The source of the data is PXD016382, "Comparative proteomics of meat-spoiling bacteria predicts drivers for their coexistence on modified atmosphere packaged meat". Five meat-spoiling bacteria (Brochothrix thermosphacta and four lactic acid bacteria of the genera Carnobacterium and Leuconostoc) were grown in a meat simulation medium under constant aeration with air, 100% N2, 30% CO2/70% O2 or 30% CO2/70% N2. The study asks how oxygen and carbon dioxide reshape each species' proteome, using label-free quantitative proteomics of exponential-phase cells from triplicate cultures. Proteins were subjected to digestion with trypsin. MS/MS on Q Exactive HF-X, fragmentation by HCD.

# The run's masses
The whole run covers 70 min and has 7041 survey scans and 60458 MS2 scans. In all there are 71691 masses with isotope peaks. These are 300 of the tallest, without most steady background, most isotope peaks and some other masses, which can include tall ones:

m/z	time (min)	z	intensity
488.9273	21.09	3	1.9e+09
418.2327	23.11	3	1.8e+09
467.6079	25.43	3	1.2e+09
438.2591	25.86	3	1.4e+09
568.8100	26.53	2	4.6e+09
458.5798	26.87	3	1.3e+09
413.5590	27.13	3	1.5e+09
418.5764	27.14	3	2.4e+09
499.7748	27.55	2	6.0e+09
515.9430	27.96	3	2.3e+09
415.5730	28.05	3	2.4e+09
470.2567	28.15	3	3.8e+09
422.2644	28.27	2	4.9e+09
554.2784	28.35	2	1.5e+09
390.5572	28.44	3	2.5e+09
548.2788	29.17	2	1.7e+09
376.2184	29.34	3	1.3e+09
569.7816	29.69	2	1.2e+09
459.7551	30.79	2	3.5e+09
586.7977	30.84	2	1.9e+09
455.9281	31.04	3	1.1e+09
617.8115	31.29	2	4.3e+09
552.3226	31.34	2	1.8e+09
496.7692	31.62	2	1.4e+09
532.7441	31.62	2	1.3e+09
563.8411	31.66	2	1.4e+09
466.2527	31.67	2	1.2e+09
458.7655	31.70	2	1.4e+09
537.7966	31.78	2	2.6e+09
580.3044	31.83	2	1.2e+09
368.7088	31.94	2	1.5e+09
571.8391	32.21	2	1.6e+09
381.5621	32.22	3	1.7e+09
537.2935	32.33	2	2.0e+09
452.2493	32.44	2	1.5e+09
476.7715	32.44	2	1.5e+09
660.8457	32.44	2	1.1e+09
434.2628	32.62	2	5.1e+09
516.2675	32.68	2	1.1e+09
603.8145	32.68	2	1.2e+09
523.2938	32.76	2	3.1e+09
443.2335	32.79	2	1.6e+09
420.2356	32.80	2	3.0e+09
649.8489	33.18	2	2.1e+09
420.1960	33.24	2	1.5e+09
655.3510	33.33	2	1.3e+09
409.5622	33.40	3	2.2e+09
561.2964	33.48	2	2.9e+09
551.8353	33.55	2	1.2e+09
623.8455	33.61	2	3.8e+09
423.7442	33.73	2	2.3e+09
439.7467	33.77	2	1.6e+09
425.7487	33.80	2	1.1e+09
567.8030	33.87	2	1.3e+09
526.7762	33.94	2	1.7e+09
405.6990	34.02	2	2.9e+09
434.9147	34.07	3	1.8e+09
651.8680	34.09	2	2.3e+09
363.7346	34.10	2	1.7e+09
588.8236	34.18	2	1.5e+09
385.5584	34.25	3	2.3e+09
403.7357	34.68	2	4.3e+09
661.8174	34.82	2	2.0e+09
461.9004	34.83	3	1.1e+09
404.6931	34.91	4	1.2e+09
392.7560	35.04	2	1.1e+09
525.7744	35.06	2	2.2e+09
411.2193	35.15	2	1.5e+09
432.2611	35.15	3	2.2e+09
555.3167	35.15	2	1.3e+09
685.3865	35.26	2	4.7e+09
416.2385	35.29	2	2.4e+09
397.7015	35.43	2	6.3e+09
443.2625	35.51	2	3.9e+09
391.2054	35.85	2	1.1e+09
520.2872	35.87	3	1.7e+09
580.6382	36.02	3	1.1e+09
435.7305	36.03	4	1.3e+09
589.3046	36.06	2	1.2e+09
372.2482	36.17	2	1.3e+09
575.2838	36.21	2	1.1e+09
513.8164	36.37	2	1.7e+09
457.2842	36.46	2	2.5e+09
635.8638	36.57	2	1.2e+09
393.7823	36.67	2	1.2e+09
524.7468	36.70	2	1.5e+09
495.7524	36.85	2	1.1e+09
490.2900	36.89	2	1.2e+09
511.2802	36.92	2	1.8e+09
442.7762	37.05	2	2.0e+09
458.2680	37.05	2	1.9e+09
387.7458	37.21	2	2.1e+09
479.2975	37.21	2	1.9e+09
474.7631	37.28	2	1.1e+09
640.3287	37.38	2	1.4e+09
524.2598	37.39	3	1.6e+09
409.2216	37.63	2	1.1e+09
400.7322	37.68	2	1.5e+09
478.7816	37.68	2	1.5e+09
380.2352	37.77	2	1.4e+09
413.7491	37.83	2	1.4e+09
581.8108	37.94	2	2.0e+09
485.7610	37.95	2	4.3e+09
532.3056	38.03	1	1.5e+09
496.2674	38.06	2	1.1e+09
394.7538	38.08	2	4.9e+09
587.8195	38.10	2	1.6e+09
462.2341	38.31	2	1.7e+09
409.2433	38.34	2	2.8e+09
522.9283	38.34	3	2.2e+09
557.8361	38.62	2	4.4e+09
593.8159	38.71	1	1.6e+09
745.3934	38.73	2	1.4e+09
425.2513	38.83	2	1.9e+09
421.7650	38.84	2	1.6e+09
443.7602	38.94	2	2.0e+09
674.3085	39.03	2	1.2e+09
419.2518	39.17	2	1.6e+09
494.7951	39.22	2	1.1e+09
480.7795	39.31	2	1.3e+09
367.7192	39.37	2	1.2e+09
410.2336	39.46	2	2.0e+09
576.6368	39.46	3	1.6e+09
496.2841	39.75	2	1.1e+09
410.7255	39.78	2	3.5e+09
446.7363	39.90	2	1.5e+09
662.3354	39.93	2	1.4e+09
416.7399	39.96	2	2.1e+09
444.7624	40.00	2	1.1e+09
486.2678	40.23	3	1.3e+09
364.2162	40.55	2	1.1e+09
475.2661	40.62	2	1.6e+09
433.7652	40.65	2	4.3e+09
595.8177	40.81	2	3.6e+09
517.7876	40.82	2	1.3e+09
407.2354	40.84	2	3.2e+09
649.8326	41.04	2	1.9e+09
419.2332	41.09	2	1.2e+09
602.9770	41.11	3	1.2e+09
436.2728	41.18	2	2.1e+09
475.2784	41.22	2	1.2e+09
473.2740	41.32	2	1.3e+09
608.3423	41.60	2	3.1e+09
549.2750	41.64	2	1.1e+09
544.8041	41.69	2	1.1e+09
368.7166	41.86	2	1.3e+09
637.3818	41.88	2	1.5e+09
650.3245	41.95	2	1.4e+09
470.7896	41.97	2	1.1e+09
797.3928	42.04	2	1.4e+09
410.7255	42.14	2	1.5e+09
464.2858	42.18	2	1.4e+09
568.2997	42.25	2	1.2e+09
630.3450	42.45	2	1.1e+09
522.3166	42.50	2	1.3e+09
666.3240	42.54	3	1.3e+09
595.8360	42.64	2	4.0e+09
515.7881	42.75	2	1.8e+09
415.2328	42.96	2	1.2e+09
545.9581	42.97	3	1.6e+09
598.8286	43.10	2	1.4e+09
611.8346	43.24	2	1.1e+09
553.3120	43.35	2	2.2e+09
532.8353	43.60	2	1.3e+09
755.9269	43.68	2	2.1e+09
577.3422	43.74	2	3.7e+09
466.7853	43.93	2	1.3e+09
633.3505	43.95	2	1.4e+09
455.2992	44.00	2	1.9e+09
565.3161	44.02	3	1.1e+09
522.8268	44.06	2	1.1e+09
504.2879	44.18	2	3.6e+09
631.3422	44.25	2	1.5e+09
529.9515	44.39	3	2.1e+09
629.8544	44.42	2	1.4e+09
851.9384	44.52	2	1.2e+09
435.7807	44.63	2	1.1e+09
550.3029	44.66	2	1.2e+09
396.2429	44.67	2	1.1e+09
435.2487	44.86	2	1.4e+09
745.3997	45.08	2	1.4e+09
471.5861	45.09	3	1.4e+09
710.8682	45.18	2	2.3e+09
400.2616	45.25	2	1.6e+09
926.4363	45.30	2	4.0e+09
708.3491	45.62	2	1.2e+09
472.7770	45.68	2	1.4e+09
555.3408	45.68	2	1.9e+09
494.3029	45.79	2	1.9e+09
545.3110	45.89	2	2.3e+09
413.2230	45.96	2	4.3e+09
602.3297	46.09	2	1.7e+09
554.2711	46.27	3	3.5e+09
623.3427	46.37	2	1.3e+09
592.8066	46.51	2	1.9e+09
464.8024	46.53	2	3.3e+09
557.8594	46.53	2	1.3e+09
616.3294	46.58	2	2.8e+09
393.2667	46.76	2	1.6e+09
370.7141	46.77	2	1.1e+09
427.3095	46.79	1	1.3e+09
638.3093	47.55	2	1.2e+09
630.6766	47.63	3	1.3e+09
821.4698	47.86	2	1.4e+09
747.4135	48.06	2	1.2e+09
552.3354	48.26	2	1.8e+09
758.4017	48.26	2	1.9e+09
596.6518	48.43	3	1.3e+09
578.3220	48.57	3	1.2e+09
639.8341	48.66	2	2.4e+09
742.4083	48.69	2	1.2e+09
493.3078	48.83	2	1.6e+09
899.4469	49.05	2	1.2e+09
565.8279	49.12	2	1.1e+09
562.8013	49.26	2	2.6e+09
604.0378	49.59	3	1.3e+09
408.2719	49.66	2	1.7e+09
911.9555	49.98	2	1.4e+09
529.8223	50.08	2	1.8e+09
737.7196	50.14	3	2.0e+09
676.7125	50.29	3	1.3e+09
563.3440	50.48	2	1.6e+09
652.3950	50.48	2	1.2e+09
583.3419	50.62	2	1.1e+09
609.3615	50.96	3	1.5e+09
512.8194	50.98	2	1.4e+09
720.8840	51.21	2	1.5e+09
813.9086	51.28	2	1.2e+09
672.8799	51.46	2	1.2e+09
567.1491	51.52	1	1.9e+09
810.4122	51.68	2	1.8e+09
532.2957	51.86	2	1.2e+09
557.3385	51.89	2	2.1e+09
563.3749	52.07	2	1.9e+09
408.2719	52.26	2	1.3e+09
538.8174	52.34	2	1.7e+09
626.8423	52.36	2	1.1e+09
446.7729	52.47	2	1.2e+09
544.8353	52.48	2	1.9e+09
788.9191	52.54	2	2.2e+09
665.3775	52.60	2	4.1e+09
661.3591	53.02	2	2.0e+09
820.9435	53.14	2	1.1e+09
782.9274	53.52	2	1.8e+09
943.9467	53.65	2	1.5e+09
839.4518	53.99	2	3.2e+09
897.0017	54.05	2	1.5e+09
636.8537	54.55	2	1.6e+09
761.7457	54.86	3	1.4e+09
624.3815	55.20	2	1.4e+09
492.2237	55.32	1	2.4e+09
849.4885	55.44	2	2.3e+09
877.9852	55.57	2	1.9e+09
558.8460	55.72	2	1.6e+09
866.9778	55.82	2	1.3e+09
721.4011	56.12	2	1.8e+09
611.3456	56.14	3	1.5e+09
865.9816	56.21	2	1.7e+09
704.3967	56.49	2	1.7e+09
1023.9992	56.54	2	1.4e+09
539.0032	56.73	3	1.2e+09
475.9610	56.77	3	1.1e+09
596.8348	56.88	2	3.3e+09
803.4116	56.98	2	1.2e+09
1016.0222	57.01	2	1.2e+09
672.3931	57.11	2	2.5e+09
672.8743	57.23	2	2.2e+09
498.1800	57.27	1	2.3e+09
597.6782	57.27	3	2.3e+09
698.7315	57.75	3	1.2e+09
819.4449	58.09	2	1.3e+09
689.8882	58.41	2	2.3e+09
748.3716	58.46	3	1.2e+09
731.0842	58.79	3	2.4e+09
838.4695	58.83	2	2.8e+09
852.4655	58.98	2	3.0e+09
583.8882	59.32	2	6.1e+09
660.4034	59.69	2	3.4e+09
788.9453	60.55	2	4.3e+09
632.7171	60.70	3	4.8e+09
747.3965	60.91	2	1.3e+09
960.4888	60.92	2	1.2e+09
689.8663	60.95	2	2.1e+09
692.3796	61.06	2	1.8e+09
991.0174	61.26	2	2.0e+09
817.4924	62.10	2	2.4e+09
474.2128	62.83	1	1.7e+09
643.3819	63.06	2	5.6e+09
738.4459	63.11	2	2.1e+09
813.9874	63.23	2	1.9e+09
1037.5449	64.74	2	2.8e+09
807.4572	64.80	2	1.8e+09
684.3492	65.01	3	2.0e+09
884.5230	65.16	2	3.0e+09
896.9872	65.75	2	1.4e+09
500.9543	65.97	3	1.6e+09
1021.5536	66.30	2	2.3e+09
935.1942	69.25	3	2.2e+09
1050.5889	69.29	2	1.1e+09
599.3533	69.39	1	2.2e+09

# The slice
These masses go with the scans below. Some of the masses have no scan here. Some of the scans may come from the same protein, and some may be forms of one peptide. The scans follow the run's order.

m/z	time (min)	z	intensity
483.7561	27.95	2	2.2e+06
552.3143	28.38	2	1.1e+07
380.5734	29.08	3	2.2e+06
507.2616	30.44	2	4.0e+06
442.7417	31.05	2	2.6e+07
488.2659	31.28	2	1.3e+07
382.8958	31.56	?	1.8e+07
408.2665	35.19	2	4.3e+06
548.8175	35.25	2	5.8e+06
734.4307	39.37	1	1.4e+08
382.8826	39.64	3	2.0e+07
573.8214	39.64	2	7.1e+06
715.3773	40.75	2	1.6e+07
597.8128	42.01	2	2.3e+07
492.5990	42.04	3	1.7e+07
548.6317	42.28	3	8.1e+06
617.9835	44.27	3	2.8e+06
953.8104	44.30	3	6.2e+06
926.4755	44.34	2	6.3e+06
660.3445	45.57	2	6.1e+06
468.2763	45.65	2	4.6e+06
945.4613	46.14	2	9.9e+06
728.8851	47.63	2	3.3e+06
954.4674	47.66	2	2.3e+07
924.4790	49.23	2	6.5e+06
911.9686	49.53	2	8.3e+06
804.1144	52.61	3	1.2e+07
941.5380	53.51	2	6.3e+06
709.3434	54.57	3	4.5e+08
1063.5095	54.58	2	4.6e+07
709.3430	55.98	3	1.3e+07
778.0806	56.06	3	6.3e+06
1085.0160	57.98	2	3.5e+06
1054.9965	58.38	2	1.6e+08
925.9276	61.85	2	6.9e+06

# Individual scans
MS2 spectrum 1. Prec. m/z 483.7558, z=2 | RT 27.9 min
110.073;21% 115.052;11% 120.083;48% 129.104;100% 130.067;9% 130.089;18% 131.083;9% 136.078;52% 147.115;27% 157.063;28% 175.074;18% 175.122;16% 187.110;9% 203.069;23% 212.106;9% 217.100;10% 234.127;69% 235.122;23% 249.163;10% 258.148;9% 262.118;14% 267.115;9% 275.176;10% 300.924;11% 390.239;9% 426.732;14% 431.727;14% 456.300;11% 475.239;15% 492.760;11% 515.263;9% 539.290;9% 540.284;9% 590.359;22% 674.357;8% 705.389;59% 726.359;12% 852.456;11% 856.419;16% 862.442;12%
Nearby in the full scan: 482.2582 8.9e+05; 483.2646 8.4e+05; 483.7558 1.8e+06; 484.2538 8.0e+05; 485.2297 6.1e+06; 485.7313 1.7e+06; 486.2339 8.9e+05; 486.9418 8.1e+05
Leading candidate: NFDSIKDK [99%]
Labelled peaks: [(129.104, "y1-H2O"), (234.127, "a2"), (705.389, "y6"), (120.083, "imm(F)"), (147.115, "y1"), (590.359, "y5"), (130.089, "y1-NH3"), (475.239, "p-NH3(2+)"), (426.732, "y7(2+)"), (262.118, "b2"), (852.456, "y7"), (390.239, "y3")]

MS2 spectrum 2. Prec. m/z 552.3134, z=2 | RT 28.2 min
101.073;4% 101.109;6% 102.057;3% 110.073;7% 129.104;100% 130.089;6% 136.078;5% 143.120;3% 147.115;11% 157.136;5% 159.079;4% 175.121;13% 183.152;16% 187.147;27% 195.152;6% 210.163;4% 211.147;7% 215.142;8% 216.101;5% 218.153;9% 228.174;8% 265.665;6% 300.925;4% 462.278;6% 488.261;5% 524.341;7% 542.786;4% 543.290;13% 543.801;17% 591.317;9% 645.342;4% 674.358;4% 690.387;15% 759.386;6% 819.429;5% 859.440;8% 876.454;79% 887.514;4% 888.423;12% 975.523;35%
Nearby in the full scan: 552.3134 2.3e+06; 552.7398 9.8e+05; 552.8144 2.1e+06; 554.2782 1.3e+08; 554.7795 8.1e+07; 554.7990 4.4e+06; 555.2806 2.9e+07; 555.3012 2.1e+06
Leading candidate: KVGEVESISR [99%]
Labelled peaks: [(876.454, "y8"), (975.523, "y9"), (543.801, "p-NH3(2+)"), (690.387, "y6"), (175.121, "y1"), (591.317, "y5"), (228.174, "b2"), (211.147, "b2-NH3"), (462.278, "y4"), (101.109, "a1"), (488.261, "y9(2+)"), (819.429, "y7"), (210.163, "b2-H2O"), (102.057, "imm(E)")]

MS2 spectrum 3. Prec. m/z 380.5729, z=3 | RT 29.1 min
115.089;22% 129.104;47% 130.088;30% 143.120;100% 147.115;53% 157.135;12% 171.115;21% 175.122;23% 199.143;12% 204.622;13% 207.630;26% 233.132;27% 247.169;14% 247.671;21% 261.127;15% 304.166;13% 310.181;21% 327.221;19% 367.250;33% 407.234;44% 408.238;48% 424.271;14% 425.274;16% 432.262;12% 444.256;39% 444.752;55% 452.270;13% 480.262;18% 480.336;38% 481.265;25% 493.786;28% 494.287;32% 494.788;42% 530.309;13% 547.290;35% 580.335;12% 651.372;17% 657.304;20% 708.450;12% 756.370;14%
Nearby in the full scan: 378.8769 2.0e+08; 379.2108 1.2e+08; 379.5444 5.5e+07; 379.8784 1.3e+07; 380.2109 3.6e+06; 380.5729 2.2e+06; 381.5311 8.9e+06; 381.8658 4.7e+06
Leading candidate: RPILIDEKR [65%]; alternatively RPIIIDEKR [35%]
Mass alone cannot separate the I and L versions.
Labelled peaks under the best match: [(480.336, "b4"), (547.290, "y4"), (367.250, "b3"), (207.630, "y3-H2O(2+)"), (175.122, "y1"), (708.450, "b6"), (432.262, "y3")]

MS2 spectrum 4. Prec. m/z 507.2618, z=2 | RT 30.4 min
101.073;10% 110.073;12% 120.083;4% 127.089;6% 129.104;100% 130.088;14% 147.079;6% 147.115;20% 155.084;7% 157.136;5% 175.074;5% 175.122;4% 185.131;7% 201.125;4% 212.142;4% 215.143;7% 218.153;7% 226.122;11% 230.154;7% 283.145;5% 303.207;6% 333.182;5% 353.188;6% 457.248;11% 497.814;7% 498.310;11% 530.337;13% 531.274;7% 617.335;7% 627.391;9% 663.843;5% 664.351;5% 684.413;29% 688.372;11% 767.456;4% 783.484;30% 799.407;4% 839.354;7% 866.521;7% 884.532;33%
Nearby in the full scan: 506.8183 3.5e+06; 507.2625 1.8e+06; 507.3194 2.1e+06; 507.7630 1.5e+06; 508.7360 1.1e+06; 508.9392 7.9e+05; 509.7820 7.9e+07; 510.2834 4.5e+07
Leading candidate: (carb)-GPQAANVDKA [35%]; alternatively none of these [65%]
Labelled peaks: [(688.372, "y7"), (457.248, "y9(2+)"), (101.073, "imm(Q)"), (617.335, "y6"), (218.153, "y2"), (333.182, "y3"), (799.407, "y8-NH3"), (201.125, "y2-NH3")]

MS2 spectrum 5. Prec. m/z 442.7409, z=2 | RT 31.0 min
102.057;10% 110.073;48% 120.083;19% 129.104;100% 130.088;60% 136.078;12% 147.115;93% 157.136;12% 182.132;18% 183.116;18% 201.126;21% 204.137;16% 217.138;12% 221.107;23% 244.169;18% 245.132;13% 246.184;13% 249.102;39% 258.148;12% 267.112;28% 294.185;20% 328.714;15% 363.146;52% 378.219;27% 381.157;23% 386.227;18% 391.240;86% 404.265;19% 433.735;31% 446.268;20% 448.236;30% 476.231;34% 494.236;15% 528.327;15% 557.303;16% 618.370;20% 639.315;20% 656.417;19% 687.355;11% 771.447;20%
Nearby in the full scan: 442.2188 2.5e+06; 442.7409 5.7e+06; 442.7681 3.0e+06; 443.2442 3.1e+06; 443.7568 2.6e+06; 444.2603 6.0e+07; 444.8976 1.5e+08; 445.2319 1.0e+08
Leading candidate: EHNIPFK [99%]
Labelled peaks: [(129.104, "y1-H2O"), (147.115, "y1"), (391.240, "y3"), (130.088, "y1-NH3"), (363.146, "b3-H2O"), (110.073, "imm(H)"), (249.102, "b2-H2O"), (476.231, "b4-H2O"), (433.735, "p-H2O(2+)"), (267.112, "b2"), (378.219, "y6(2+)"), (381.157, "b3"), (294.185, "y2"), (618.370, "y5"), (120.083, "imm(F)"), (245.132, "int(PF)"), (217.138, "int(PF-CO)"), (102.057, "a1")]

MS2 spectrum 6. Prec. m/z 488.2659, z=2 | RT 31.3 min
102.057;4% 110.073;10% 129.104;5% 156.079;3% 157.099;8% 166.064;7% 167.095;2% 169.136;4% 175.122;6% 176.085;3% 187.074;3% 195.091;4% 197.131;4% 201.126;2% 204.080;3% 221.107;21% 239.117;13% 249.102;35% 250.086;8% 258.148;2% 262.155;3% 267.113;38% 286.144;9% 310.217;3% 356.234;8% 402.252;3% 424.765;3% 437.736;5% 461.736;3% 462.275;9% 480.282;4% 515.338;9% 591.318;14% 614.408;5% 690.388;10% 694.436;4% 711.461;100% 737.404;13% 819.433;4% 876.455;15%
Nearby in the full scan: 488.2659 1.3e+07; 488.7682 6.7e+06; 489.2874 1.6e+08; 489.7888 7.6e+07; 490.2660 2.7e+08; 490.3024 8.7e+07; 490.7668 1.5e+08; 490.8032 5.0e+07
Compared with scan 2, the neutral mass is about 128.10 Da lighter. Recurring here: that scan's y1, y4, y5, y6, y7 and y8.
Leading candidate: VGEVESISR [99%]
Labelled peaks: [(876.455, "y8"), (591.318, "y5"), (690.388, "y6"), (286.144, "b3"), (462.275, "y4"), (157.099, "b2"), (175.122, "y1"), (129.104, "a2"), (819.433, "y7"), (102.057, "imm(E)"), (262.155, "y2"), (258.148, "a3")]

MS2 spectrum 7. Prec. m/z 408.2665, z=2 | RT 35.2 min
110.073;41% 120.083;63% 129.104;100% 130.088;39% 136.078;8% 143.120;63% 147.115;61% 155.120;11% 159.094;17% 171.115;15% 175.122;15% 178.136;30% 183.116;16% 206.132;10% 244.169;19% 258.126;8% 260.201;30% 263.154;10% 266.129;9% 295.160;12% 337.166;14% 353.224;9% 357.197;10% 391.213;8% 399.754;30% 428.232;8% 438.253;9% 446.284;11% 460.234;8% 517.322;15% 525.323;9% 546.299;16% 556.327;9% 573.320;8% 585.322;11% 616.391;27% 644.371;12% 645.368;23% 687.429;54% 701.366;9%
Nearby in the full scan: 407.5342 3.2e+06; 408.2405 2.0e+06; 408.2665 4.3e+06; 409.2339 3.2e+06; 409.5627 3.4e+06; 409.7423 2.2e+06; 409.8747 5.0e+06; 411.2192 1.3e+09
Leading candidate: KAVAWLK [99%]
Labelled peaks: [(129.104, "y1-H2O"), (147.115, "y1"), (687.429, "y6"), (130.088, "y1-NH3"), (260.201, "y2"), (399.754, "p-NH3(2+)"), (616.391, "y5"), (159.094, "imm(W)"), (183.116, "b2-NH3"), (517.322, "y4"), (446.284, "y3"), (357.197, "int(VAW)"), (556.327, "b5"), (353.224, "b4-NH3"), (428.232, "int(AVAW)")]

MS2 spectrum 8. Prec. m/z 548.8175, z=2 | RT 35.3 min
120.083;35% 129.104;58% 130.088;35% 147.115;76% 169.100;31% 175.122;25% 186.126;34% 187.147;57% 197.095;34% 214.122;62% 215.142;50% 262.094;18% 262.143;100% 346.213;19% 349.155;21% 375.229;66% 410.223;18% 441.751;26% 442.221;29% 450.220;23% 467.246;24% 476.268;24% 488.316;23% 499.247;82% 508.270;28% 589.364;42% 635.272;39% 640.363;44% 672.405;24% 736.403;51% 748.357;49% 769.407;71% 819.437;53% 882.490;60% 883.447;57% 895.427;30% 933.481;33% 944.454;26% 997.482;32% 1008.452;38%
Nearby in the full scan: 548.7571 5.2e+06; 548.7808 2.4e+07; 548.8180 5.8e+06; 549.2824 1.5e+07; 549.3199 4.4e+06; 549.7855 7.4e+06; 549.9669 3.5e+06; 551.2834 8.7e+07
Leading candidate: LTIENTHLR [99%]
Labelled peaks: [(769.407, "y6"), (882.490, "y7"), (187.147, "a2"), (215.142, "b2"), (640.363, "y5"), (441.751, "y7(2+)"), (175.122, "y1")]

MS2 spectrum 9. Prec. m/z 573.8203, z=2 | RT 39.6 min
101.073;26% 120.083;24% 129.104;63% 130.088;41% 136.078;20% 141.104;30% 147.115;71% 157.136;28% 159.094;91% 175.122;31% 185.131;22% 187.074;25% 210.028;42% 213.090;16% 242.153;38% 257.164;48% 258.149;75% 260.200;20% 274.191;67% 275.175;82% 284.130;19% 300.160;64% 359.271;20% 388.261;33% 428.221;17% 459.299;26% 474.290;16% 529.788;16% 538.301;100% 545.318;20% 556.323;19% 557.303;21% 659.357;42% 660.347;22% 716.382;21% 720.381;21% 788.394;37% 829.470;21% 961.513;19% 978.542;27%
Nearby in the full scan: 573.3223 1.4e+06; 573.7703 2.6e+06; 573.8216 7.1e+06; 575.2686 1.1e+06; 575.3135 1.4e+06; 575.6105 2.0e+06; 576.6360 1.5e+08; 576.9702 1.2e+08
Leading candidate: APDNFKDVLK [99%]
Labelled peaks: [(538.301, "y9(2+)"), (147.115, "y1"), (129.104, "y1-H2O"), (130.088, "y1-NH3"), (141.104, "a2"), (978.542, "y8"), (120.083, "imm(F)"), (260.200, "y2"), (359.271, "y3"), (961.513, "y8-NH3"), (284.130, "b3"), (529.788, "y9-NH3(2+)")]

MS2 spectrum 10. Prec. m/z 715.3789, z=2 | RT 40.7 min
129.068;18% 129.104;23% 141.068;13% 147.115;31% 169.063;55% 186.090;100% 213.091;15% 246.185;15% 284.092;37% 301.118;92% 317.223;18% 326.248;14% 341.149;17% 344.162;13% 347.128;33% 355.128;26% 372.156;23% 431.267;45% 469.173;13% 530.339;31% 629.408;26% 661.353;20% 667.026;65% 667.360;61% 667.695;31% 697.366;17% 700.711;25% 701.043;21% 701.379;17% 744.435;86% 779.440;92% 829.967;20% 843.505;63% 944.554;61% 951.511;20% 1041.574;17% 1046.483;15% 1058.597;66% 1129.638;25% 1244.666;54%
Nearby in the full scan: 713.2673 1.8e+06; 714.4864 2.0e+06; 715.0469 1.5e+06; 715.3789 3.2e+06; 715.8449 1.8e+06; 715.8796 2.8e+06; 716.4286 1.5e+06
Leading candidate: GQDANTVDVVNAVK [99%]
Labelled peaks: [(186.090, "b2"), (301.118, "b3"), (744.435, "y7"), (1058.597, "y10"), (843.505, "y8"), (944.554, "y9"), (169.063, "b2-NH3"), (1244.666, "y12"), (431.267, "y4"), (284.092, "b3-NH3"), (530.339, "y5"), (147.115, "y1"), (629.408, "y6"), (355.128, "b4-NH3"), (1129.638, "y11"), (129.104, "y1-H2O"), (372.156, "b4"), (317.223, "y3"), (1041.574, "y10-NH3"), (246.185, "y2"), (469.173, "b5-NH3"), (344.162, "a4")]

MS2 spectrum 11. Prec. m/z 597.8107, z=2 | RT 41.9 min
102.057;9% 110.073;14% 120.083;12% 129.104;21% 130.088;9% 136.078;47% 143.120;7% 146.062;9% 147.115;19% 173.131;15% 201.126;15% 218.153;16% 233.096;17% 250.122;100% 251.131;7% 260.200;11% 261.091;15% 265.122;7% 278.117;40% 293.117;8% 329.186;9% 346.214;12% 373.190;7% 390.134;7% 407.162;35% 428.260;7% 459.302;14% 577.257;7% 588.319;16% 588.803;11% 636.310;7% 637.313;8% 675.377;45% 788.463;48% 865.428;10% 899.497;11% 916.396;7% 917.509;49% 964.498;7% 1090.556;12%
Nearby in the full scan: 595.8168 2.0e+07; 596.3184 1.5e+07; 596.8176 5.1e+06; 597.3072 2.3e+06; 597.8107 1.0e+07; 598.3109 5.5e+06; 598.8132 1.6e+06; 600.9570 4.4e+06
Leading candidate: NYELSELQAK [99%]
Labelled peaks: [(250.122, "a2"), (917.509, "y8"), (788.463, "y7"), (136.078, "imm(Y)"), (675.377, "y6"), (278.117, "b2"), (407.162, "b3"), (129.104, "y1-H2O"), (147.115, "y1"), (218.153, "y2"), (201.126, "y2-NH3"), (261.091, "b2-NH3"), (459.302, "y4"), (346.214, "y3"), (899.497, "y8-H2O"), (588.803, "p-H2O(2+)"), (130.088, "y1-NH3"), (329.186, "y3-NH3"), (102.057, "imm(E)"), (293.117, "int(YE)"), (390.134, "b3-NH3"), (265.122, "int(YE-CO)")]

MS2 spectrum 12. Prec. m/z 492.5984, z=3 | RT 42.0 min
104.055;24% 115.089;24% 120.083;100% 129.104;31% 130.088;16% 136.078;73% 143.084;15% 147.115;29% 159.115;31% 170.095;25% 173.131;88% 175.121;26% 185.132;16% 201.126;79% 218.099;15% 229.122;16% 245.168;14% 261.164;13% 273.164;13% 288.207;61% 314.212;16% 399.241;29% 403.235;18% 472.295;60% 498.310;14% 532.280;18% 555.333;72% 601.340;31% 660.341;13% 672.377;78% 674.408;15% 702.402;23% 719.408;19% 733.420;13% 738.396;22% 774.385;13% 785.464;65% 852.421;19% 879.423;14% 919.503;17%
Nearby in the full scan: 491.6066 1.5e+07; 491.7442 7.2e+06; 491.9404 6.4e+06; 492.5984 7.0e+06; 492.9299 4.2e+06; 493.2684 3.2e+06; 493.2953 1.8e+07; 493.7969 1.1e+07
Leading candidate: RLEVGFNQEDIR [99%]
Labelled peaks: [(120.083, "imm(F)"), (555.333, "b5"), (288.207, "y2"), (399.241, "b3"), (175.121, "y1"), (702.402, "b6"), (738.396, "p(2+)"), (403.235, "y3"), (532.280, "y4"), (674.408, "a6"), (498.310, "b4"), (660.341, "y5"), (774.385, "y6")]

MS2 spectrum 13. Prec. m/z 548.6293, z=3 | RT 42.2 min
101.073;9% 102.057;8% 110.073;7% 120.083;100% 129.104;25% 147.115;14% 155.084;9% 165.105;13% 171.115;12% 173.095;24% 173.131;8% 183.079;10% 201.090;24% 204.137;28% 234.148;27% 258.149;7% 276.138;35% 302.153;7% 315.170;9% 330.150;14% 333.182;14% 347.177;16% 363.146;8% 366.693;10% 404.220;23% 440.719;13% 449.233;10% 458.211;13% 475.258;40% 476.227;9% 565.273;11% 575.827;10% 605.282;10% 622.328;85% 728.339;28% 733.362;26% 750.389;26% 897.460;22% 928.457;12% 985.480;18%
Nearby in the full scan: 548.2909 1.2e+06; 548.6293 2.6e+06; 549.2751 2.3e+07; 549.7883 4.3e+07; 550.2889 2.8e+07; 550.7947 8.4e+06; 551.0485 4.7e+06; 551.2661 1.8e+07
Leading candidate: EHNIPFKEQNLFK [90%]
Labelled peaks: [(120.083, "imm(F)"), (204.137, "y3(2+)"), (147.115, "y1"), (575.827, "y9(2+)"), (476.227, "b4-H2O"), (102.057, "a1"), (363.146, "b3-H2O"), (110.073, "imm(H)")]

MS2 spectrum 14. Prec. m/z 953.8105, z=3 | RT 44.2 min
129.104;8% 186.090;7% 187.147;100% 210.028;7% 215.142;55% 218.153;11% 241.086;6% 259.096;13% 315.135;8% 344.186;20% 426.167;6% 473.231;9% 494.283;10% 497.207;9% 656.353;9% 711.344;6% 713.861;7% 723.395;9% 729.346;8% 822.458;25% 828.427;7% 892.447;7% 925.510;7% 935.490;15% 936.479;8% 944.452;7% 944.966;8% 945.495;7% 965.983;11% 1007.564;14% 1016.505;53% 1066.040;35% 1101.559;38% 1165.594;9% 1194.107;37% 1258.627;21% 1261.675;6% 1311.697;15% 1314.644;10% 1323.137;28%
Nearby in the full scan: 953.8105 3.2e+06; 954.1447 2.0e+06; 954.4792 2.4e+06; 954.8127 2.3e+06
Leading candidate: TLEEGQAVTFEVEDGQRGPQAANVDKA [90%]
Labelled peaks: [(187.147, "a2"), (215.142, "b2"), (1016.505, "y19(2+)"), (1101.559, "y21(2+)"), (1194.107, "y23(2+)"), (1066.040, "y20(2+)"), (1323.137, "y25(2+)"), (1258.627, "y24(2+)"), (344.186, "b3"), (1311.697, "y13"), (259.096, "int(EE)"), (965.983, "y18(2+)"), (218.153, "y2"), (1314.644, "y25-NH3(2+)"), (1165.594, "y22(2+)"), (473.231, "b4"), (656.353, "y13(2+)"), (729.346, "b7"), (315.135, "int(EGQ)"), (892.447, "y17(2+)"), (713.861, "y14(2+)"), (828.427, "b8"), (186.090, "int(GQ)"), (711.344, "b7-H2O"), (241.086, "int(EE-H2O)")]

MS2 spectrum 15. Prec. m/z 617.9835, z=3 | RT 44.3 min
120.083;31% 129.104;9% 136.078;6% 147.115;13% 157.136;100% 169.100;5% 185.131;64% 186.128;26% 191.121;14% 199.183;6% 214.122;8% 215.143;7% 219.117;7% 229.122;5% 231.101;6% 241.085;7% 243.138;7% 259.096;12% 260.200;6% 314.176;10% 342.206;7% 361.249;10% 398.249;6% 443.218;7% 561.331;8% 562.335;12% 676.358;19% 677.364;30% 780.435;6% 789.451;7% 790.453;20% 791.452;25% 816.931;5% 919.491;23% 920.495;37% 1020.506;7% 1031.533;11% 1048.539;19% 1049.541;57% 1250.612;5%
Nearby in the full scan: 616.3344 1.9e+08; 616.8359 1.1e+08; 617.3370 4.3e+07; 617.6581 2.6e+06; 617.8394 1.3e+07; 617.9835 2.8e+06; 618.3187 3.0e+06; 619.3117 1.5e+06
Leading candidate: NVTSSLTETYEEHTLK [90%]
Labelled peaks: [(186.128, "a2"), (147.115, "y1"), (314.176, "y5(2+)"), (361.249, "y3"), (129.104, "y1-H2O"), (214.122, "b2"), (1020.506, "y8"), (260.200, "y2"), (136.078, "imm(Y)"), (1250.612, "y10")]

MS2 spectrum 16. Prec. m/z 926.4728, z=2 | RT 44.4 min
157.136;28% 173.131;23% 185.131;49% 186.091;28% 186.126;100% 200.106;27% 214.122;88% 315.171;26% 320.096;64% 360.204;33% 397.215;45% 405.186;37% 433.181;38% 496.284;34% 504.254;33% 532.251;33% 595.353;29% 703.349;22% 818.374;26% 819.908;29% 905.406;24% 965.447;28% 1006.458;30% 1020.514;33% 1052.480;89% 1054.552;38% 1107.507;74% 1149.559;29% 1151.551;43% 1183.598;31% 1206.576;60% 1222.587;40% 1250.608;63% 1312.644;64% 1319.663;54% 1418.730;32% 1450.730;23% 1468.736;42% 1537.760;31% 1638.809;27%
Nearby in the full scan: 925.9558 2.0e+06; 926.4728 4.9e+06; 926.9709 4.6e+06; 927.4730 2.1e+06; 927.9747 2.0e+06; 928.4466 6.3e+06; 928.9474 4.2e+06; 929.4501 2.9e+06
Same neutral mass as scan 15, in a different charge state and at about the same time. Shared peaks include that scan's b2, y8 and y10.
Leading candidate: NVTSSLTETYEEHTLK [90%]
Labelled peaks: [(186.126, "a2"), (214.122, "b2"), (1250.608, "y10"), (1020.514, "y8"), (1537.760, "y13"), (1149.559, "y9"), (819.908, "y14(2+)"), (1638.809, "y14"), (315.171, "b3"), (1450.730, "y12")]
Probable co-eluting peptide: GM(ox)DIVIVTTANTDEEAR, 2+, precursor 925.96. Ions: b3 320.096, b4 433.181, b5 532.251, y8 905.406, y9 1006.458, y10 1107.507, y11 1206.576, y12 1319.663, y13 1418.730

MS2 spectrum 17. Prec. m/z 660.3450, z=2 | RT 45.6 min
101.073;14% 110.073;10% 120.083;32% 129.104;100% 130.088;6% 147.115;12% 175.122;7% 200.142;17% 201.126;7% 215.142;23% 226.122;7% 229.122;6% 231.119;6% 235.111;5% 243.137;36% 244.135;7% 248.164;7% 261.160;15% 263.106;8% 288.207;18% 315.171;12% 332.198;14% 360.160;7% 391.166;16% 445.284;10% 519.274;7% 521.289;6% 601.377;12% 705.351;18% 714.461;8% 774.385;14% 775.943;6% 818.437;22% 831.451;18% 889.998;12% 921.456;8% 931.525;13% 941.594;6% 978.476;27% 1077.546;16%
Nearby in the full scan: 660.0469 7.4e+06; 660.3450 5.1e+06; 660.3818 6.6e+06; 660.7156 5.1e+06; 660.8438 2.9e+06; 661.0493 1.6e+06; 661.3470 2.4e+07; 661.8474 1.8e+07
Compared with scan 12, this peptide measures about 156.10 Da lighter. Recurring here: that scan's y1, y2 and y6. Shifted by that mass: scan 12's b3 to 243.137 (b2 here).
Leading candidate: LEVGFNQEDIR [99%]
Labelled peaks: [(243.137, "b2"), (120.083, "imm(F)"), (978.476, "y8"), (215.142, "a2"), (288.207, "y2"), (1077.546, "y9"), (774.385, "y6"), (101.073, "imm(Q)"), (921.456, "y7"), (175.122, "y1")]
Probable co-eluting peptide: AKDILTEHEVQLGVIANK, 3+, precursor 660.05. Ions: y1 147.115, b2 200.142, y2 261.160, b3 315.171, y3 332.198, y4 445.284, y6 601.377, y7 714.461, y9 941.594

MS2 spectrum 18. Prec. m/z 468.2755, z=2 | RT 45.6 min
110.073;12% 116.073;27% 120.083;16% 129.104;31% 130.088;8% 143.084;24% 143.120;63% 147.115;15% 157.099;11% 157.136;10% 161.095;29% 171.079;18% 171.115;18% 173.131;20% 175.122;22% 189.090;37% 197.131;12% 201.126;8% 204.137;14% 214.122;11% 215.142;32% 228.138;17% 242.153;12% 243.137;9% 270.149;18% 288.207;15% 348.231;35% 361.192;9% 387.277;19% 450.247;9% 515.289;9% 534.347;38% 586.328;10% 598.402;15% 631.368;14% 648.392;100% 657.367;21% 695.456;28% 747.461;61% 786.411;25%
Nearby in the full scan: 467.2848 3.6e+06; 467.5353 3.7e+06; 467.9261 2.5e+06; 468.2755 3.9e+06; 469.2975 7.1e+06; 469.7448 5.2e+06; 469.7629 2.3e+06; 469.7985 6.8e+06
Leading candidate: STVNFVLR [99%]
Labelled peaks: [(648.392, "y5"), (747.461, "y6"), (534.347, "y4"), (189.090, "b2"), (161.095, "a2"), (175.122, "y1"), (173.131, "int(TV-CO)"), (387.277, "y3"), (270.149, "b3-H2O"), (171.079, "b2-H2O"), (120.083, "imm(F)"), (288.207, "y2"), (631.368, "y5-NH3"), (214.122, "int(VN)"), (361.192, "int(VNF)"), (201.126, "int(TV)")]

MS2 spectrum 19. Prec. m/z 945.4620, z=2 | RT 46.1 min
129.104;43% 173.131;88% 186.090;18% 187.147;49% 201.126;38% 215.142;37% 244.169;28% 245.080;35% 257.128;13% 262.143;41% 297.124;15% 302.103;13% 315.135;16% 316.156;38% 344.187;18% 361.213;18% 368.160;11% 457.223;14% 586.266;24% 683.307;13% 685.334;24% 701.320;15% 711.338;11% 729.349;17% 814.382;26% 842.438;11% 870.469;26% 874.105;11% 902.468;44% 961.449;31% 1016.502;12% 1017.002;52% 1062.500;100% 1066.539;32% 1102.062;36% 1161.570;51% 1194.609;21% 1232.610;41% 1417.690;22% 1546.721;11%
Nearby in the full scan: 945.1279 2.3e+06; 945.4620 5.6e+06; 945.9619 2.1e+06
Relative to scan 14, the neutral mass is about 969.50 Da lighter. The peaks in common include that scan's b2, b3 and b7.
Leading candidate: TLEEGQAVTFEVED(-h2o)GQR [80%]; alternatively none of these [20%]
Labelled peaks: [(1062.500, "y9"), (173.131, "int(VT-CO)"), (1161.570, "y10"), (187.147, "a2"), (1232.610, "y11"), (201.126, "int(VT)"), (215.142, "b2"), (961.449, "y8"), (814.382, "y7"), (586.266, "y5"), (685.334, "y6"), (1417.690, "y13"), (344.187, "b3"), (186.090, "int(GQ)"), (729.349, "b7"), (315.135, "int(EGQ)"), (297.124, "int(EGQ-H2O)"), (457.223, "y4"), (257.128, "int(GQA)"), (711.338, "b7-H2O")]

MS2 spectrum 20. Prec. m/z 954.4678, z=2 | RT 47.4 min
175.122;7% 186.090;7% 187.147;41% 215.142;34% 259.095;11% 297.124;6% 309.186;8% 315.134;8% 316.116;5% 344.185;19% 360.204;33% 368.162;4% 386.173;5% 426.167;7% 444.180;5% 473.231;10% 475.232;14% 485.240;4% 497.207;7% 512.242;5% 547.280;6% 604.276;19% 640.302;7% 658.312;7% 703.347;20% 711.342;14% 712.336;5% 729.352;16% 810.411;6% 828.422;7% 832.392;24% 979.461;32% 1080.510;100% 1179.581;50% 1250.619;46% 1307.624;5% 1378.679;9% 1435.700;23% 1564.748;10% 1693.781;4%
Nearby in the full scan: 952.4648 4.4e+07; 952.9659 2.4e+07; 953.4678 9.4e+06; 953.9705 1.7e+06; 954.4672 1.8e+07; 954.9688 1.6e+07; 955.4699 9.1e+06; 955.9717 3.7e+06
Relative to scan 14, the neutral mass is about 951.49 Da lighter. Recurring here: scan 14's b2, b3, b4, b7 and b8. Shifted by that mass: that scan's y13 to 360.204 (y3 here).
Leading candidate: TLEEGQAVTFEVEDGQR [99%]
Labelled peaks: [(1080.510, "y9"), (1179.581, "y10"), (1250.619, "y11"), (187.147, "a2"), (215.142, "b2"), (360.204, "y3"), (979.461, "y8"), (832.392, "y7"), (1435.700, "y13"), (703.347, "y6"), (604.276, "y5"), (344.185, "b3"), (729.352, "b7"), (711.342, "b7-H2O"), (475.232, "y4"), (259.095, "int(EE)"), (473.231, "b4"), (1564.748, "y14"), (1378.679, "y12"), (315.134, "int(EGQ)"), (658.312, "b6"), (175.122, "y1"), (186.090, "int(GQ)"), (828.422, "b8"), (640.302, "b6-H2O"), (297.124, "int(EGQ-H2O)"), (810.411, "b8-H2O"), (386.173, "int(EGQA)"), (444.180, "int(EEGQ)"), (512.242, "b5-H2O"), (316.116, "int(EEG)"), (1693.781, "y15")]

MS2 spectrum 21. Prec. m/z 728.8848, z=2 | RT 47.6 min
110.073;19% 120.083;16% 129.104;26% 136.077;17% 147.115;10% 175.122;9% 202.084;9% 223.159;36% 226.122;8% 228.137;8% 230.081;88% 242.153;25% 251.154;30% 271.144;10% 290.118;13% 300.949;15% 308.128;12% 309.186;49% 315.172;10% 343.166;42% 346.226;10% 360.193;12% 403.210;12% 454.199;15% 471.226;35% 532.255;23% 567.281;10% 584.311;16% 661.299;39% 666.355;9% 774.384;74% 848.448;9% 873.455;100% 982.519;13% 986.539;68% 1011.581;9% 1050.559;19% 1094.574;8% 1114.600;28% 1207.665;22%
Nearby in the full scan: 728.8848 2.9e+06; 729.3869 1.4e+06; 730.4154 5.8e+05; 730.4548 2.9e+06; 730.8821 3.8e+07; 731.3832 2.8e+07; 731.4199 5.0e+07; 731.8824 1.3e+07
Leading candidate: DNLQIVLEENNR [99%]
Labelled peaks: [(873.455, "y7"), (230.081, "b2"), (774.384, "y6"), (986.539, "y8"), (343.166, "b3"), (661.299, "y5"), (471.226, "b4"), (1114.600, "y9"), (242.153, "int(LQ)"), (532.255, "y4"), (584.311, "b5"), (454.199, "b4-NH3"), (403.210, "y3"), (315.172, "a3"), (567.281, "b5-NH3"), (666.355, "b6-NH3"), (175.122, "y1"), (202.084, "a2"), (228.137, "int(NL)")]

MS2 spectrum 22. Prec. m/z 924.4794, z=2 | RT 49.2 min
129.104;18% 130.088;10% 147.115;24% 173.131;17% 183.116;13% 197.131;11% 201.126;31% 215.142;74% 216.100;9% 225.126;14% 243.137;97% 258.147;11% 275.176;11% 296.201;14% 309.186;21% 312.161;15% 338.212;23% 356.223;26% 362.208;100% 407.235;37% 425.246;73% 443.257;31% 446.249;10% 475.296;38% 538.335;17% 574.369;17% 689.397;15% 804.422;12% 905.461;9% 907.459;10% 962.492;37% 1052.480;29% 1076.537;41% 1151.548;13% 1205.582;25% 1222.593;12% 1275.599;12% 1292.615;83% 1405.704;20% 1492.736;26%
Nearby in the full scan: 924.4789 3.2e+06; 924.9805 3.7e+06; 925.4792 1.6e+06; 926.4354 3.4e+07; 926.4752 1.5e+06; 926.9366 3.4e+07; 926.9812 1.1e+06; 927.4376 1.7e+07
Leading candidate: EILSLSENGTDDVISQK [99%]
Labelled peaks: [(362.208, "y3"), (243.137, "b2"), (1292.615, "y12"), (215.142, "a2"), (425.246, "b4-H2O"), (1076.537, "y10"), (475.296, "y4"), (962.492, "y9"), (443.257, "b4"), (201.126, "int(LS)"), (356.223, "b3"), (1492.736, "y14"), (1205.582, "y11"), (147.115, "y1"), (338.212, "b3-H2O"), (1405.704, "y13"), (129.104, "y1-H2O"), (173.131, "int(LS-CO)"), (538.335, "b5-H2O"), (574.369, "y5"), (689.397, "y6"), (225.126, "b2-H2O"), (183.116, "int(LS-H2O)"), (1275.599, "y12-NH3"), (804.422, "y7"), (275.176, "y2"), (258.147, "y2-NH3"), (130.088, "y1-NH3"), (216.100, "int(SQ)")]

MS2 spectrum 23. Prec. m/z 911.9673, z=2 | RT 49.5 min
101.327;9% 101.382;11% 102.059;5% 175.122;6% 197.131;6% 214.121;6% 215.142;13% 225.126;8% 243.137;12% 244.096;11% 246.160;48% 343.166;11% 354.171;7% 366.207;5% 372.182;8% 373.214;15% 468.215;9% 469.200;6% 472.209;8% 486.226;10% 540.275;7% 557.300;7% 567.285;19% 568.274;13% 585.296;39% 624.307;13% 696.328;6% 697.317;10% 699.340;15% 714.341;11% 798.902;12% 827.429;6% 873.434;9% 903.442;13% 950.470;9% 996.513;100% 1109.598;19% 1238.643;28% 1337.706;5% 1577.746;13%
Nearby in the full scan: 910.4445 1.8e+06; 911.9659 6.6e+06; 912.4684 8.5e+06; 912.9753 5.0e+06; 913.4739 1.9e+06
Leading candidate: ELENVEIPTVNPDPEK [99%]
Labelled peaks: [(996.513, "y9"), (585.296, "b5"), (1238.643, "b11"), (567.285, "b5-H2O"), (1109.598, "y10"), (373.214, "y3"), (699.340, "y6"), (568.274, "b5-NH3"), (215.142, "a2"), (624.307, "int(PTVNPD)"), (243.137, "b2"), (343.166, "int(ENV)"), (244.096, "int(EN)"), (714.341, "b6"), (486.226, "b4"), (697.317, "b6-NH3"), (468.215, "b4-H2O"), (225.126, "b2-H2O"), (372.182, "b3"), (472.209, "int(ENVE)"), (354.171, "b3-H2O"), (557.300, "a5"), (469.200, "b4-NH3"), (214.121, "int(NV)"), (696.328, "b6-H2O"), (827.429, "b7"), (1337.706, "y12")]

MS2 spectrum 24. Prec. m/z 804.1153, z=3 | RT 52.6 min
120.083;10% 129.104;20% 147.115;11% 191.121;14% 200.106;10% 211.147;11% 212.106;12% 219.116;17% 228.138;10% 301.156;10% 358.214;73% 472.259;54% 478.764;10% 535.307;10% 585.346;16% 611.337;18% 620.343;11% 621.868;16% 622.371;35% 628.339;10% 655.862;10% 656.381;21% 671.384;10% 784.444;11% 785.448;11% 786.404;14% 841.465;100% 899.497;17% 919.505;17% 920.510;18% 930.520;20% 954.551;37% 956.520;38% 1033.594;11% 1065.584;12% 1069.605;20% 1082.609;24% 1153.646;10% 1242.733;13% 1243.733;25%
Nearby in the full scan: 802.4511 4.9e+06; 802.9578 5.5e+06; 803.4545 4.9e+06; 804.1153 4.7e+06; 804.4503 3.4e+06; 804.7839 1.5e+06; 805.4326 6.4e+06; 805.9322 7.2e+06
Leading candidate: IDGDKVSALGLSTAQIGQAINPNK [99%]
Labelled peaks: [(841.465, "y8"), (358.214, "y3"), (472.259, "y4"), (956.520, "b10"), (954.551, "y9"), (1082.609, "y10"), (656.381, "y6"), (129.104, "y1-H2O"), (1069.605, "b11"), (899.497, "b9"), (585.346, "y5"), (786.404, "b8"), (1065.584, "y10-NH3"), (212.106, "int(NP)"), (785.448, "y7 iso1"), (620.343, "b13-H2O(2+)"), (784.444, "y7"), (147.115, "y1"), (228.138, "int(IN)"), (478.764, "b10(2+)"), (1153.646, "y11"), (655.862, "b14-H2O(2+)"), (535.307, "b11(2+)"), (200.106, "int(AQ)"), (628.339, "b6"), (301.156, "int(GDK)")]

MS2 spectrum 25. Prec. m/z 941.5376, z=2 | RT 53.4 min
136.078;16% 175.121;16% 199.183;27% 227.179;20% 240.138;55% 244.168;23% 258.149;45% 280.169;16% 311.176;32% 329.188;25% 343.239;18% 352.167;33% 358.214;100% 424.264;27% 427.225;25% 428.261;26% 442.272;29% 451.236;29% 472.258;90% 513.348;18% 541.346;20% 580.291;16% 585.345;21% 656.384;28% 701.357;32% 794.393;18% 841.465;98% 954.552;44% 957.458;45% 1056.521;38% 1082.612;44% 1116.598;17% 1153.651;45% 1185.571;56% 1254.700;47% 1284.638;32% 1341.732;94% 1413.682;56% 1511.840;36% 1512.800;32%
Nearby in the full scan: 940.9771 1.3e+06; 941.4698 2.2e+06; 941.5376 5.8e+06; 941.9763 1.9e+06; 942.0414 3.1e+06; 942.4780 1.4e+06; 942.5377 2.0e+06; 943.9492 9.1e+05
Against scan 24, the neutral mass is about 528.26 Da lighter. Recurring here: scan 24's y3, y4, y5, y6, y8, y9, y10 and y11. Shifted by that mass: that scan's b8 to 258.149 (b3 here), b10 to 428.261 (b5 here), b11 to 541.346 (b6 here).
Leading candidate: VSALGLSTAQIGQAINPNK [99%]
Labelled peaks: [(358.214, "y3"), (841.465, "y8"), (1341.732, "y13"), (472.258, "y4"), (240.138, "b3-H2O"), (1254.700, "y12"), (258.149, "b3"), (1153.651, "y11"), (1082.612, "y10"), (954.552, "y9"), (1511.840, "y15"), (656.384, "y6"), (428.261, "b5"), (329.188, "int(SALG)"), (585.345, "y5"), (541.346, "b6"), (513.348, "a6")]

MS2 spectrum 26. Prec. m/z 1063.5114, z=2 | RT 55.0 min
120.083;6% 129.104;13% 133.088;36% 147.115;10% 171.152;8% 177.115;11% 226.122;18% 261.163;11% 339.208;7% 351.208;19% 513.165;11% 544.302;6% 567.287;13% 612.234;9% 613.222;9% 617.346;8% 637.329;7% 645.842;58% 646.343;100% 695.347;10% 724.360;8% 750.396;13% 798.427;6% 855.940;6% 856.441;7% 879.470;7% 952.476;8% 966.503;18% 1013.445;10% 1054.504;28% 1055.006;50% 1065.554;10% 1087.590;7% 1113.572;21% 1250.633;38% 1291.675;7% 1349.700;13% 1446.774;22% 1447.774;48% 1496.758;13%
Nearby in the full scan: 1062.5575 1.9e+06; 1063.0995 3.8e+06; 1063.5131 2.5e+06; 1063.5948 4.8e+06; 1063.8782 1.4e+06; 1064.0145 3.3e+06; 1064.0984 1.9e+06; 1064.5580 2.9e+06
Leading candidate: ENGDDVFVHFSAIQSEGFK [99%]
Labelled peaks: [(1055.006, "p-NH3(2+)"), (1250.633, "y11"), (1054.504, "p-H2O(2+)"), (1113.572, "y10"), (351.208, "y3"), (966.503, "y9"), (1349.700, "y12"), (567.287, "y5"), (129.104, "y1-H2O"), (513.165, "b5-H2O"), (147.115, "y1"), (695.347, "y6"), (1013.445, "b9"), (612.234, "b6-H2O"), (613.222, "b6-NH3"), (856.441, "y15(2+) iso1"), (879.470, "y8"), (798.427, "y14(2+)"), (120.083, "imm(F)"), (855.940, "y15(2+)")]

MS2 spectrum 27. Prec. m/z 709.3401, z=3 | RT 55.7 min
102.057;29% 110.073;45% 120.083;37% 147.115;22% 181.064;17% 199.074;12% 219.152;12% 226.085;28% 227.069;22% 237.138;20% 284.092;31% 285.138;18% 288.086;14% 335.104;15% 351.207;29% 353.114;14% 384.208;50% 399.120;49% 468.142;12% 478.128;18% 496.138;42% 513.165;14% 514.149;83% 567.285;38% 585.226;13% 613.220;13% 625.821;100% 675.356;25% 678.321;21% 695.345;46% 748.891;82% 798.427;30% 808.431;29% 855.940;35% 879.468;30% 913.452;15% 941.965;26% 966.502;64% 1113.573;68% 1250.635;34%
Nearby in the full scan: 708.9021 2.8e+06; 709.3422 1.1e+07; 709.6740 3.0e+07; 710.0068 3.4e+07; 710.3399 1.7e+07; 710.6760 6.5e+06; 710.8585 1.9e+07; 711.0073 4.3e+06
The same neutral mass as scan 26, in a different charge state. The peaks in common include scan 26's y5, y6, y8, y9, y10, y11, y14(2+) and y15(2+).
Leading candidate: ENGDDVFVHFSAIQSEGFK [99%]
Labelled peaks: [(625.821, "y11(2+)"), (514.149, "b5-NH3"), (748.891, "y13(2+)"), (1113.573, "y10"), (966.502, "y9"), (384.208, "int(FVH)"), (399.120, "b4-NH3"), (695.345, "y6"), (110.073, "imm(H)"), (567.285, "y5"), (120.083, "imm(F)"), (855.940, "y15(2+)"), (1250.635, "y11"), (284.092, "b3-NH3"), (879.468, "y8"), (798.427, "y14(2+)"), (351.207, "y3"), (102.057, "a1"), (808.431, "y7"), (226.085, "b2-H2O"), (941.965, "y17(2+)"), (675.356, "y12(2+)"), (227.069, "b2-NH3"), (147.115, "y1"), (678.321, "y6-NH3"), (237.138, "int(VH)"), (285.138, "int(HF)"), (913.452, "y16(2+)"), (513.165, "b5-H2O"), (288.086, "int(GDD)"), (613.220, "b6-NH3")]

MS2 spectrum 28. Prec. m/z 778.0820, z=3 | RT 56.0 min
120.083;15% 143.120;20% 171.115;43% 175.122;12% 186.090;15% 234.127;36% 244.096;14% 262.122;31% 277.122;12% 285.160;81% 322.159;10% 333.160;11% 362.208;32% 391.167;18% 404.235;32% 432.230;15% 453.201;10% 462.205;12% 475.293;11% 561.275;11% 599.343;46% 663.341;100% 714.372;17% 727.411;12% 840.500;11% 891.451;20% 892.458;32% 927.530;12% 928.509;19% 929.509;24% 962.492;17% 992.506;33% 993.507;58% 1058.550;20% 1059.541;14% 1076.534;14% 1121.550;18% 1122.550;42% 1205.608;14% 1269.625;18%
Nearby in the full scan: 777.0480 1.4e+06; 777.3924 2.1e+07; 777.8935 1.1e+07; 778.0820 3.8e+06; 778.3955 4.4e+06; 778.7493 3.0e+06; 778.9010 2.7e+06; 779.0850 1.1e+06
Against scan 22, this peptide measures about 484.28 Da heavier. Recurring here: scan 22's y3, y4, y9 and y10. Moved by the same mass: that scan's b2 to 727.411 (b6 here), b3 to 840.500 (b7 here), b4 to 927.530 (b8 here).
Leading candidate: DQLKEILSLSENGTDDVISQK [90%]
Labelled peaks: [(362.208, "y3"), (962.492, "y9"), (1076.534, "y10"), (244.096, "b2"), (927.530, "b8"), (727.411, "b6"), (840.500, "b7"), (475.293, "y4")]
Probable co-eluting peptide: VANFETLDPLMM(ox)R, 2+, precursor 776.89. Ions: b2 171.115, y1 175.122, b3 285.160, y2 322.159, b4 432.230, y3 453.201, b5 561.275, y5 663.341, y7 891.451, y8 992.506, y9 1121.550

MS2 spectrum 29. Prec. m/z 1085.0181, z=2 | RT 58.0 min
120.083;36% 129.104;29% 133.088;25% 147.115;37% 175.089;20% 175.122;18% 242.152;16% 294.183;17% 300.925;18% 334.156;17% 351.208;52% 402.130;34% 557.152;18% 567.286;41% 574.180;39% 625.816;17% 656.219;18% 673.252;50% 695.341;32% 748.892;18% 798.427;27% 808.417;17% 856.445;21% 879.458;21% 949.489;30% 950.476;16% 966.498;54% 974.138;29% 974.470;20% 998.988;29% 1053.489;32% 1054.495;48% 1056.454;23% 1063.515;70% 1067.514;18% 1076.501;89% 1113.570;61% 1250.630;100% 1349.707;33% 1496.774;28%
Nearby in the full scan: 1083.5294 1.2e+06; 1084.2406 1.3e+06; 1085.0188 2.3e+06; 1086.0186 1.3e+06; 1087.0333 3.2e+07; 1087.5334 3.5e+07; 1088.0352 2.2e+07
Against scan 26, this peptide measures about 43.01 Da heavier. Recurring here: scan 26's y5, y6, y8, y9, y10, y11, y12 and y14(2+). Shifted by that mass: scan 26's b9 to 1056.454.
Leading candidate: (carb)-ENGDDVFVHFSAIQSEGFK [90%]
Labelled peaks: [(1250.630, "y11"), (1076.501, "p-NH3(2+)"), (1113.570, "y10"), (966.498, "y9"), (351.208, "y3"), (673.252, "b6"), (567.286, "y5"), (574.180, "b5"), (147.115, "y1"), (120.083, "imm(F)"), (402.130, "int(NGDD)"), (1349.707, "y12"), (695.341, "y6"), (949.489, "y9-NH3"), (998.988, "y18(2+)"), (129.104, "y1-H2O"), (1496.774, "y13"), (798.427, "y14(2+)"), (1056.454, "b9"), (879.458, "y8"), (656.219, "b6-NH3"), (748.892, "y13(2+)"), (557.152, "b5-NH3"), (625.816, "y11(2+)"), (294.183, "y2"), (242.152, "int(IQ)")]

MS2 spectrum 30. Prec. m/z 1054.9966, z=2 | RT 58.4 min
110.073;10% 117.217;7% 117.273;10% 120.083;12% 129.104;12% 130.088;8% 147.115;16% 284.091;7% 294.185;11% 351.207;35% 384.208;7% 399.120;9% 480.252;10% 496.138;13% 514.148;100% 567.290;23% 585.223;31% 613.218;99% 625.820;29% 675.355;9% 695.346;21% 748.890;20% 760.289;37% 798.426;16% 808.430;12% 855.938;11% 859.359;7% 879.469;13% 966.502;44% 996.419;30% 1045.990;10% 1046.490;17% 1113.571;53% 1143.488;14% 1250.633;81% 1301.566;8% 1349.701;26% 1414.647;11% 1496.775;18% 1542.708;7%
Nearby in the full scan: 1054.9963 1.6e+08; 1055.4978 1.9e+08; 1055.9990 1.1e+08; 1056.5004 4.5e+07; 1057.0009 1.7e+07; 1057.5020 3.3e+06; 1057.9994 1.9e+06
Compared with scan 27, this peptide measures about 17.02 Da lighter. Recurring here: that scan's y9, y10, y11, y11(2+), y12(2+), y13(2+), y14(2+) and y15(2+).
Leading candidate: EN(-nh3)GDDVFVHFSAIQSEGFK [70%]; alternatively none of these [30%]
Labelled peaks: [(514.148, "b5"), (613.218, "b6"), (1250.633, "y11"), (1113.571, "y10"), (966.502, "y9"), (760.289, "b7"), (351.207, "y3"), (585.223, "a6"), (996.419, "b9"), (625.820, "y11(2+)"), (1349.701, "y12"), (567.290, "y5"), (695.346, "y6"), (748.890, "y13(2+)"), (1496.775, "y13"), (1046.490, "p-NH3(2+)"), (798.426, "y14(2+)"), (147.115, "y1"), (1143.488, "b10"), (879.469, "y8"), (496.138, "b5-H2O"), (129.104, "y1-H2O"), (808.430, "y7"), (120.083, "imm(F)"), (1414.647, "b13"), (855.938, "y15(2+)"), (294.185, "y2"), (1045.990, "p-H2O(2+)"), (110.073, "imm(H)"), (480.252, "y4"), (399.120, "b4"), (675.355, "y12(2+)"), (130.088, "y1-NH3"), (1301.566, "b12"), (859.359, "b8"), (1542.708, "b14"), (384.208, "int(FVH)"), (284.091, "b3")]

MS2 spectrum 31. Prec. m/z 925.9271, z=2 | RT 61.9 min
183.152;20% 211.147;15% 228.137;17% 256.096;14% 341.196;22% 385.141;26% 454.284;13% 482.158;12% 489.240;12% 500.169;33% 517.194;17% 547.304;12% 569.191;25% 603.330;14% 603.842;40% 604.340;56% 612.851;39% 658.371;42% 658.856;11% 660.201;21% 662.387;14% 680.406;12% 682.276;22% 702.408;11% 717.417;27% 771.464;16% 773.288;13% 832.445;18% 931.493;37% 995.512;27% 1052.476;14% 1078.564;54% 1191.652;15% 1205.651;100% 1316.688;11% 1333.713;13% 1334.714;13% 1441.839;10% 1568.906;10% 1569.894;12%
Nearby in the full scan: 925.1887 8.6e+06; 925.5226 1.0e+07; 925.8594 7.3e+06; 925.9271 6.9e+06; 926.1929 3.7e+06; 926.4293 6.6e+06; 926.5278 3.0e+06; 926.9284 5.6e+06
Leading candidate: TN(-nh3)GEDC(cam)LFC(cam)LGFLGHK [70%]; alternatively none of these [30%]
Labelled peaks: [(1078.564, "y9"), (658.371, "y6"), (931.493, "y8"), (500.169, "b5"), (385.141, "b4"), (341.196, "y3"), (660.201, "b6"), (771.464, "y7"), (1191.652, "y10"), (256.096, "b3"), (454.284, "y4"), (773.288, "b7"), (482.158, "b5-H2O")]

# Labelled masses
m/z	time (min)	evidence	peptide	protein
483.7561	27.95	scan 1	NFDSIKDK	AcrB/AcrD/AcrF family protein (A0A1D2LEQ3)
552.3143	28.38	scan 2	KVGEVESISR	AcrB/AcrD/AcrF family protein (A0A1D2LEQ3)
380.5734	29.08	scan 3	RPILIDEKR (I or L uncertain)	spxA
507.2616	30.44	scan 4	(carb)-GPQAANVDKA (only a guess)	cspC, if the peptide is right
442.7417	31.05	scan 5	EHNIPFK	spxA
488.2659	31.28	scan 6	VGEVESISR	AcrB/AcrD/AcrF family protein (A0A1D2LEQ3)
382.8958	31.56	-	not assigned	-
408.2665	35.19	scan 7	KAVAWLK	spxA
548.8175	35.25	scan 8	LTIENTHLR	dnaH
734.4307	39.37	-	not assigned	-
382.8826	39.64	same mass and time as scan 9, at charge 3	APDNFKDVLK	AcrB/AcrD/AcrF family protein (A0A1D2LEQ3)
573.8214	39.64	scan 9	APDNFKDVLK	AcrB/AcrD/AcrF family protein (A0A1D2LEQ3)
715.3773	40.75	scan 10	GQDANTVDVVNAVK	AcrB/AcrD/AcrF family protein (A0A1D2LEQ3)
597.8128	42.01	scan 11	NYELSELQAK	spxA
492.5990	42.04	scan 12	RLEVGFNQEDIR	spxA
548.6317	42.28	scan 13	EHNIPFKEQNLFK	spxA
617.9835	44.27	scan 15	NVTSSLTETYEEHTLK	AcrB/AcrD/AcrF family protein (A0A1D2LEQ3)
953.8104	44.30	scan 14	TLEEGQAVTFEVEDGQRGPQAANVDKA	cspC
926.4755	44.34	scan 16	NVTSSLTETYEEHTLK	AcrB/AcrD/AcrF family protein (A0A1D2LEQ3)
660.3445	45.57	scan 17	LEVGFNQEDIR	spxA
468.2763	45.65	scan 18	STVNFVLR	AcrB/AcrD/AcrF family protein (A0A1D2LEQ3)
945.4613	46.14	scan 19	TLEEGQAVTFEVED(-h2o)GQR (uncertain)	cspC, if the peptide is right
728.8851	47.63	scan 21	DNLQIVLEENNR	dnaH
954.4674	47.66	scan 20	TLEEGQAVTFEVEDGQR	cspC
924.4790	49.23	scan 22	EILSLSENGTDDVISQK	spxA
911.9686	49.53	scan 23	ELENVEIPTVNPDPEK	AcrB/AcrD/AcrF family protein (A0A1D2LEQ3)
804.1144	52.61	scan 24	IDGDKVSALGLSTAQIGQAINPNK	AcrB/AcrD/AcrF family protein (A0A1D2LEQ3)
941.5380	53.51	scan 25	VSALGLSTAQIGQAINPNK	AcrB/AcrD/AcrF family protein (A0A1D2LEQ3)
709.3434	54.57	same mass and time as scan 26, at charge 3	ENGDDVFVHFSAIQSEGFK	cspC
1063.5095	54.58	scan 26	ENGDDVFVHFSAIQSEGFK	cspC
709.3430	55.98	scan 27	ENGDDVFVHFSAIQSEGFK	cspC
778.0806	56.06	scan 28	DQLKEILSLSENGTDDVISQK	spxA
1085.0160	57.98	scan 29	(carb)-ENGDDVFVHFSAIQSEGFK	cspC
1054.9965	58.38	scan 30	EN(-nh3)GDDVFVHFSAIQSEGFK (uncertain)	cspC, if the peptide is right
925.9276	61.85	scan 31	TN(-nh3)GEDC(cam)LFC(cam)LGFLGHK (uncertain)	dnaH, if the peptide is right

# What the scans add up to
- Scans 1, 2, 6, 9, 10, 15, 16, 18, 23, 24 and 25: 10 peptides of AcrB/AcrD/AcrF family protein (CNY62_07945, A0A1D2LEQ3). These scans cover residues 3-10, 238-253, 276-285, 299-312, 636-643, 701-740 and 765-774 of its 1028 residues.
- Scans 3, 5, 7, 11, 12, 13, 17, 22 and 28: 9 peptides of Regulatory protein Spx (Redox-active center Transcription regulation) (spxA, A0A1D2KDF5). These scans cover residues 15-34, 40-60, 92-111 and 120-129 of its 136 residues.
- Scans 8 and 21: 2 peptides of Replication initiation control protein YabA (dnaH, A0A1D2L6U8). These scans cover residues 29-49 of its 122 residues. Scan 31 may belong here too.
- Scans 14, 20, 26, 27 and 29: 3 peptides of Cold-shock protein (cspC, A0A1D2L855). These scans cover residues 21-66 of its 66 residues. Scans 4, 19 and 30 may belong here too.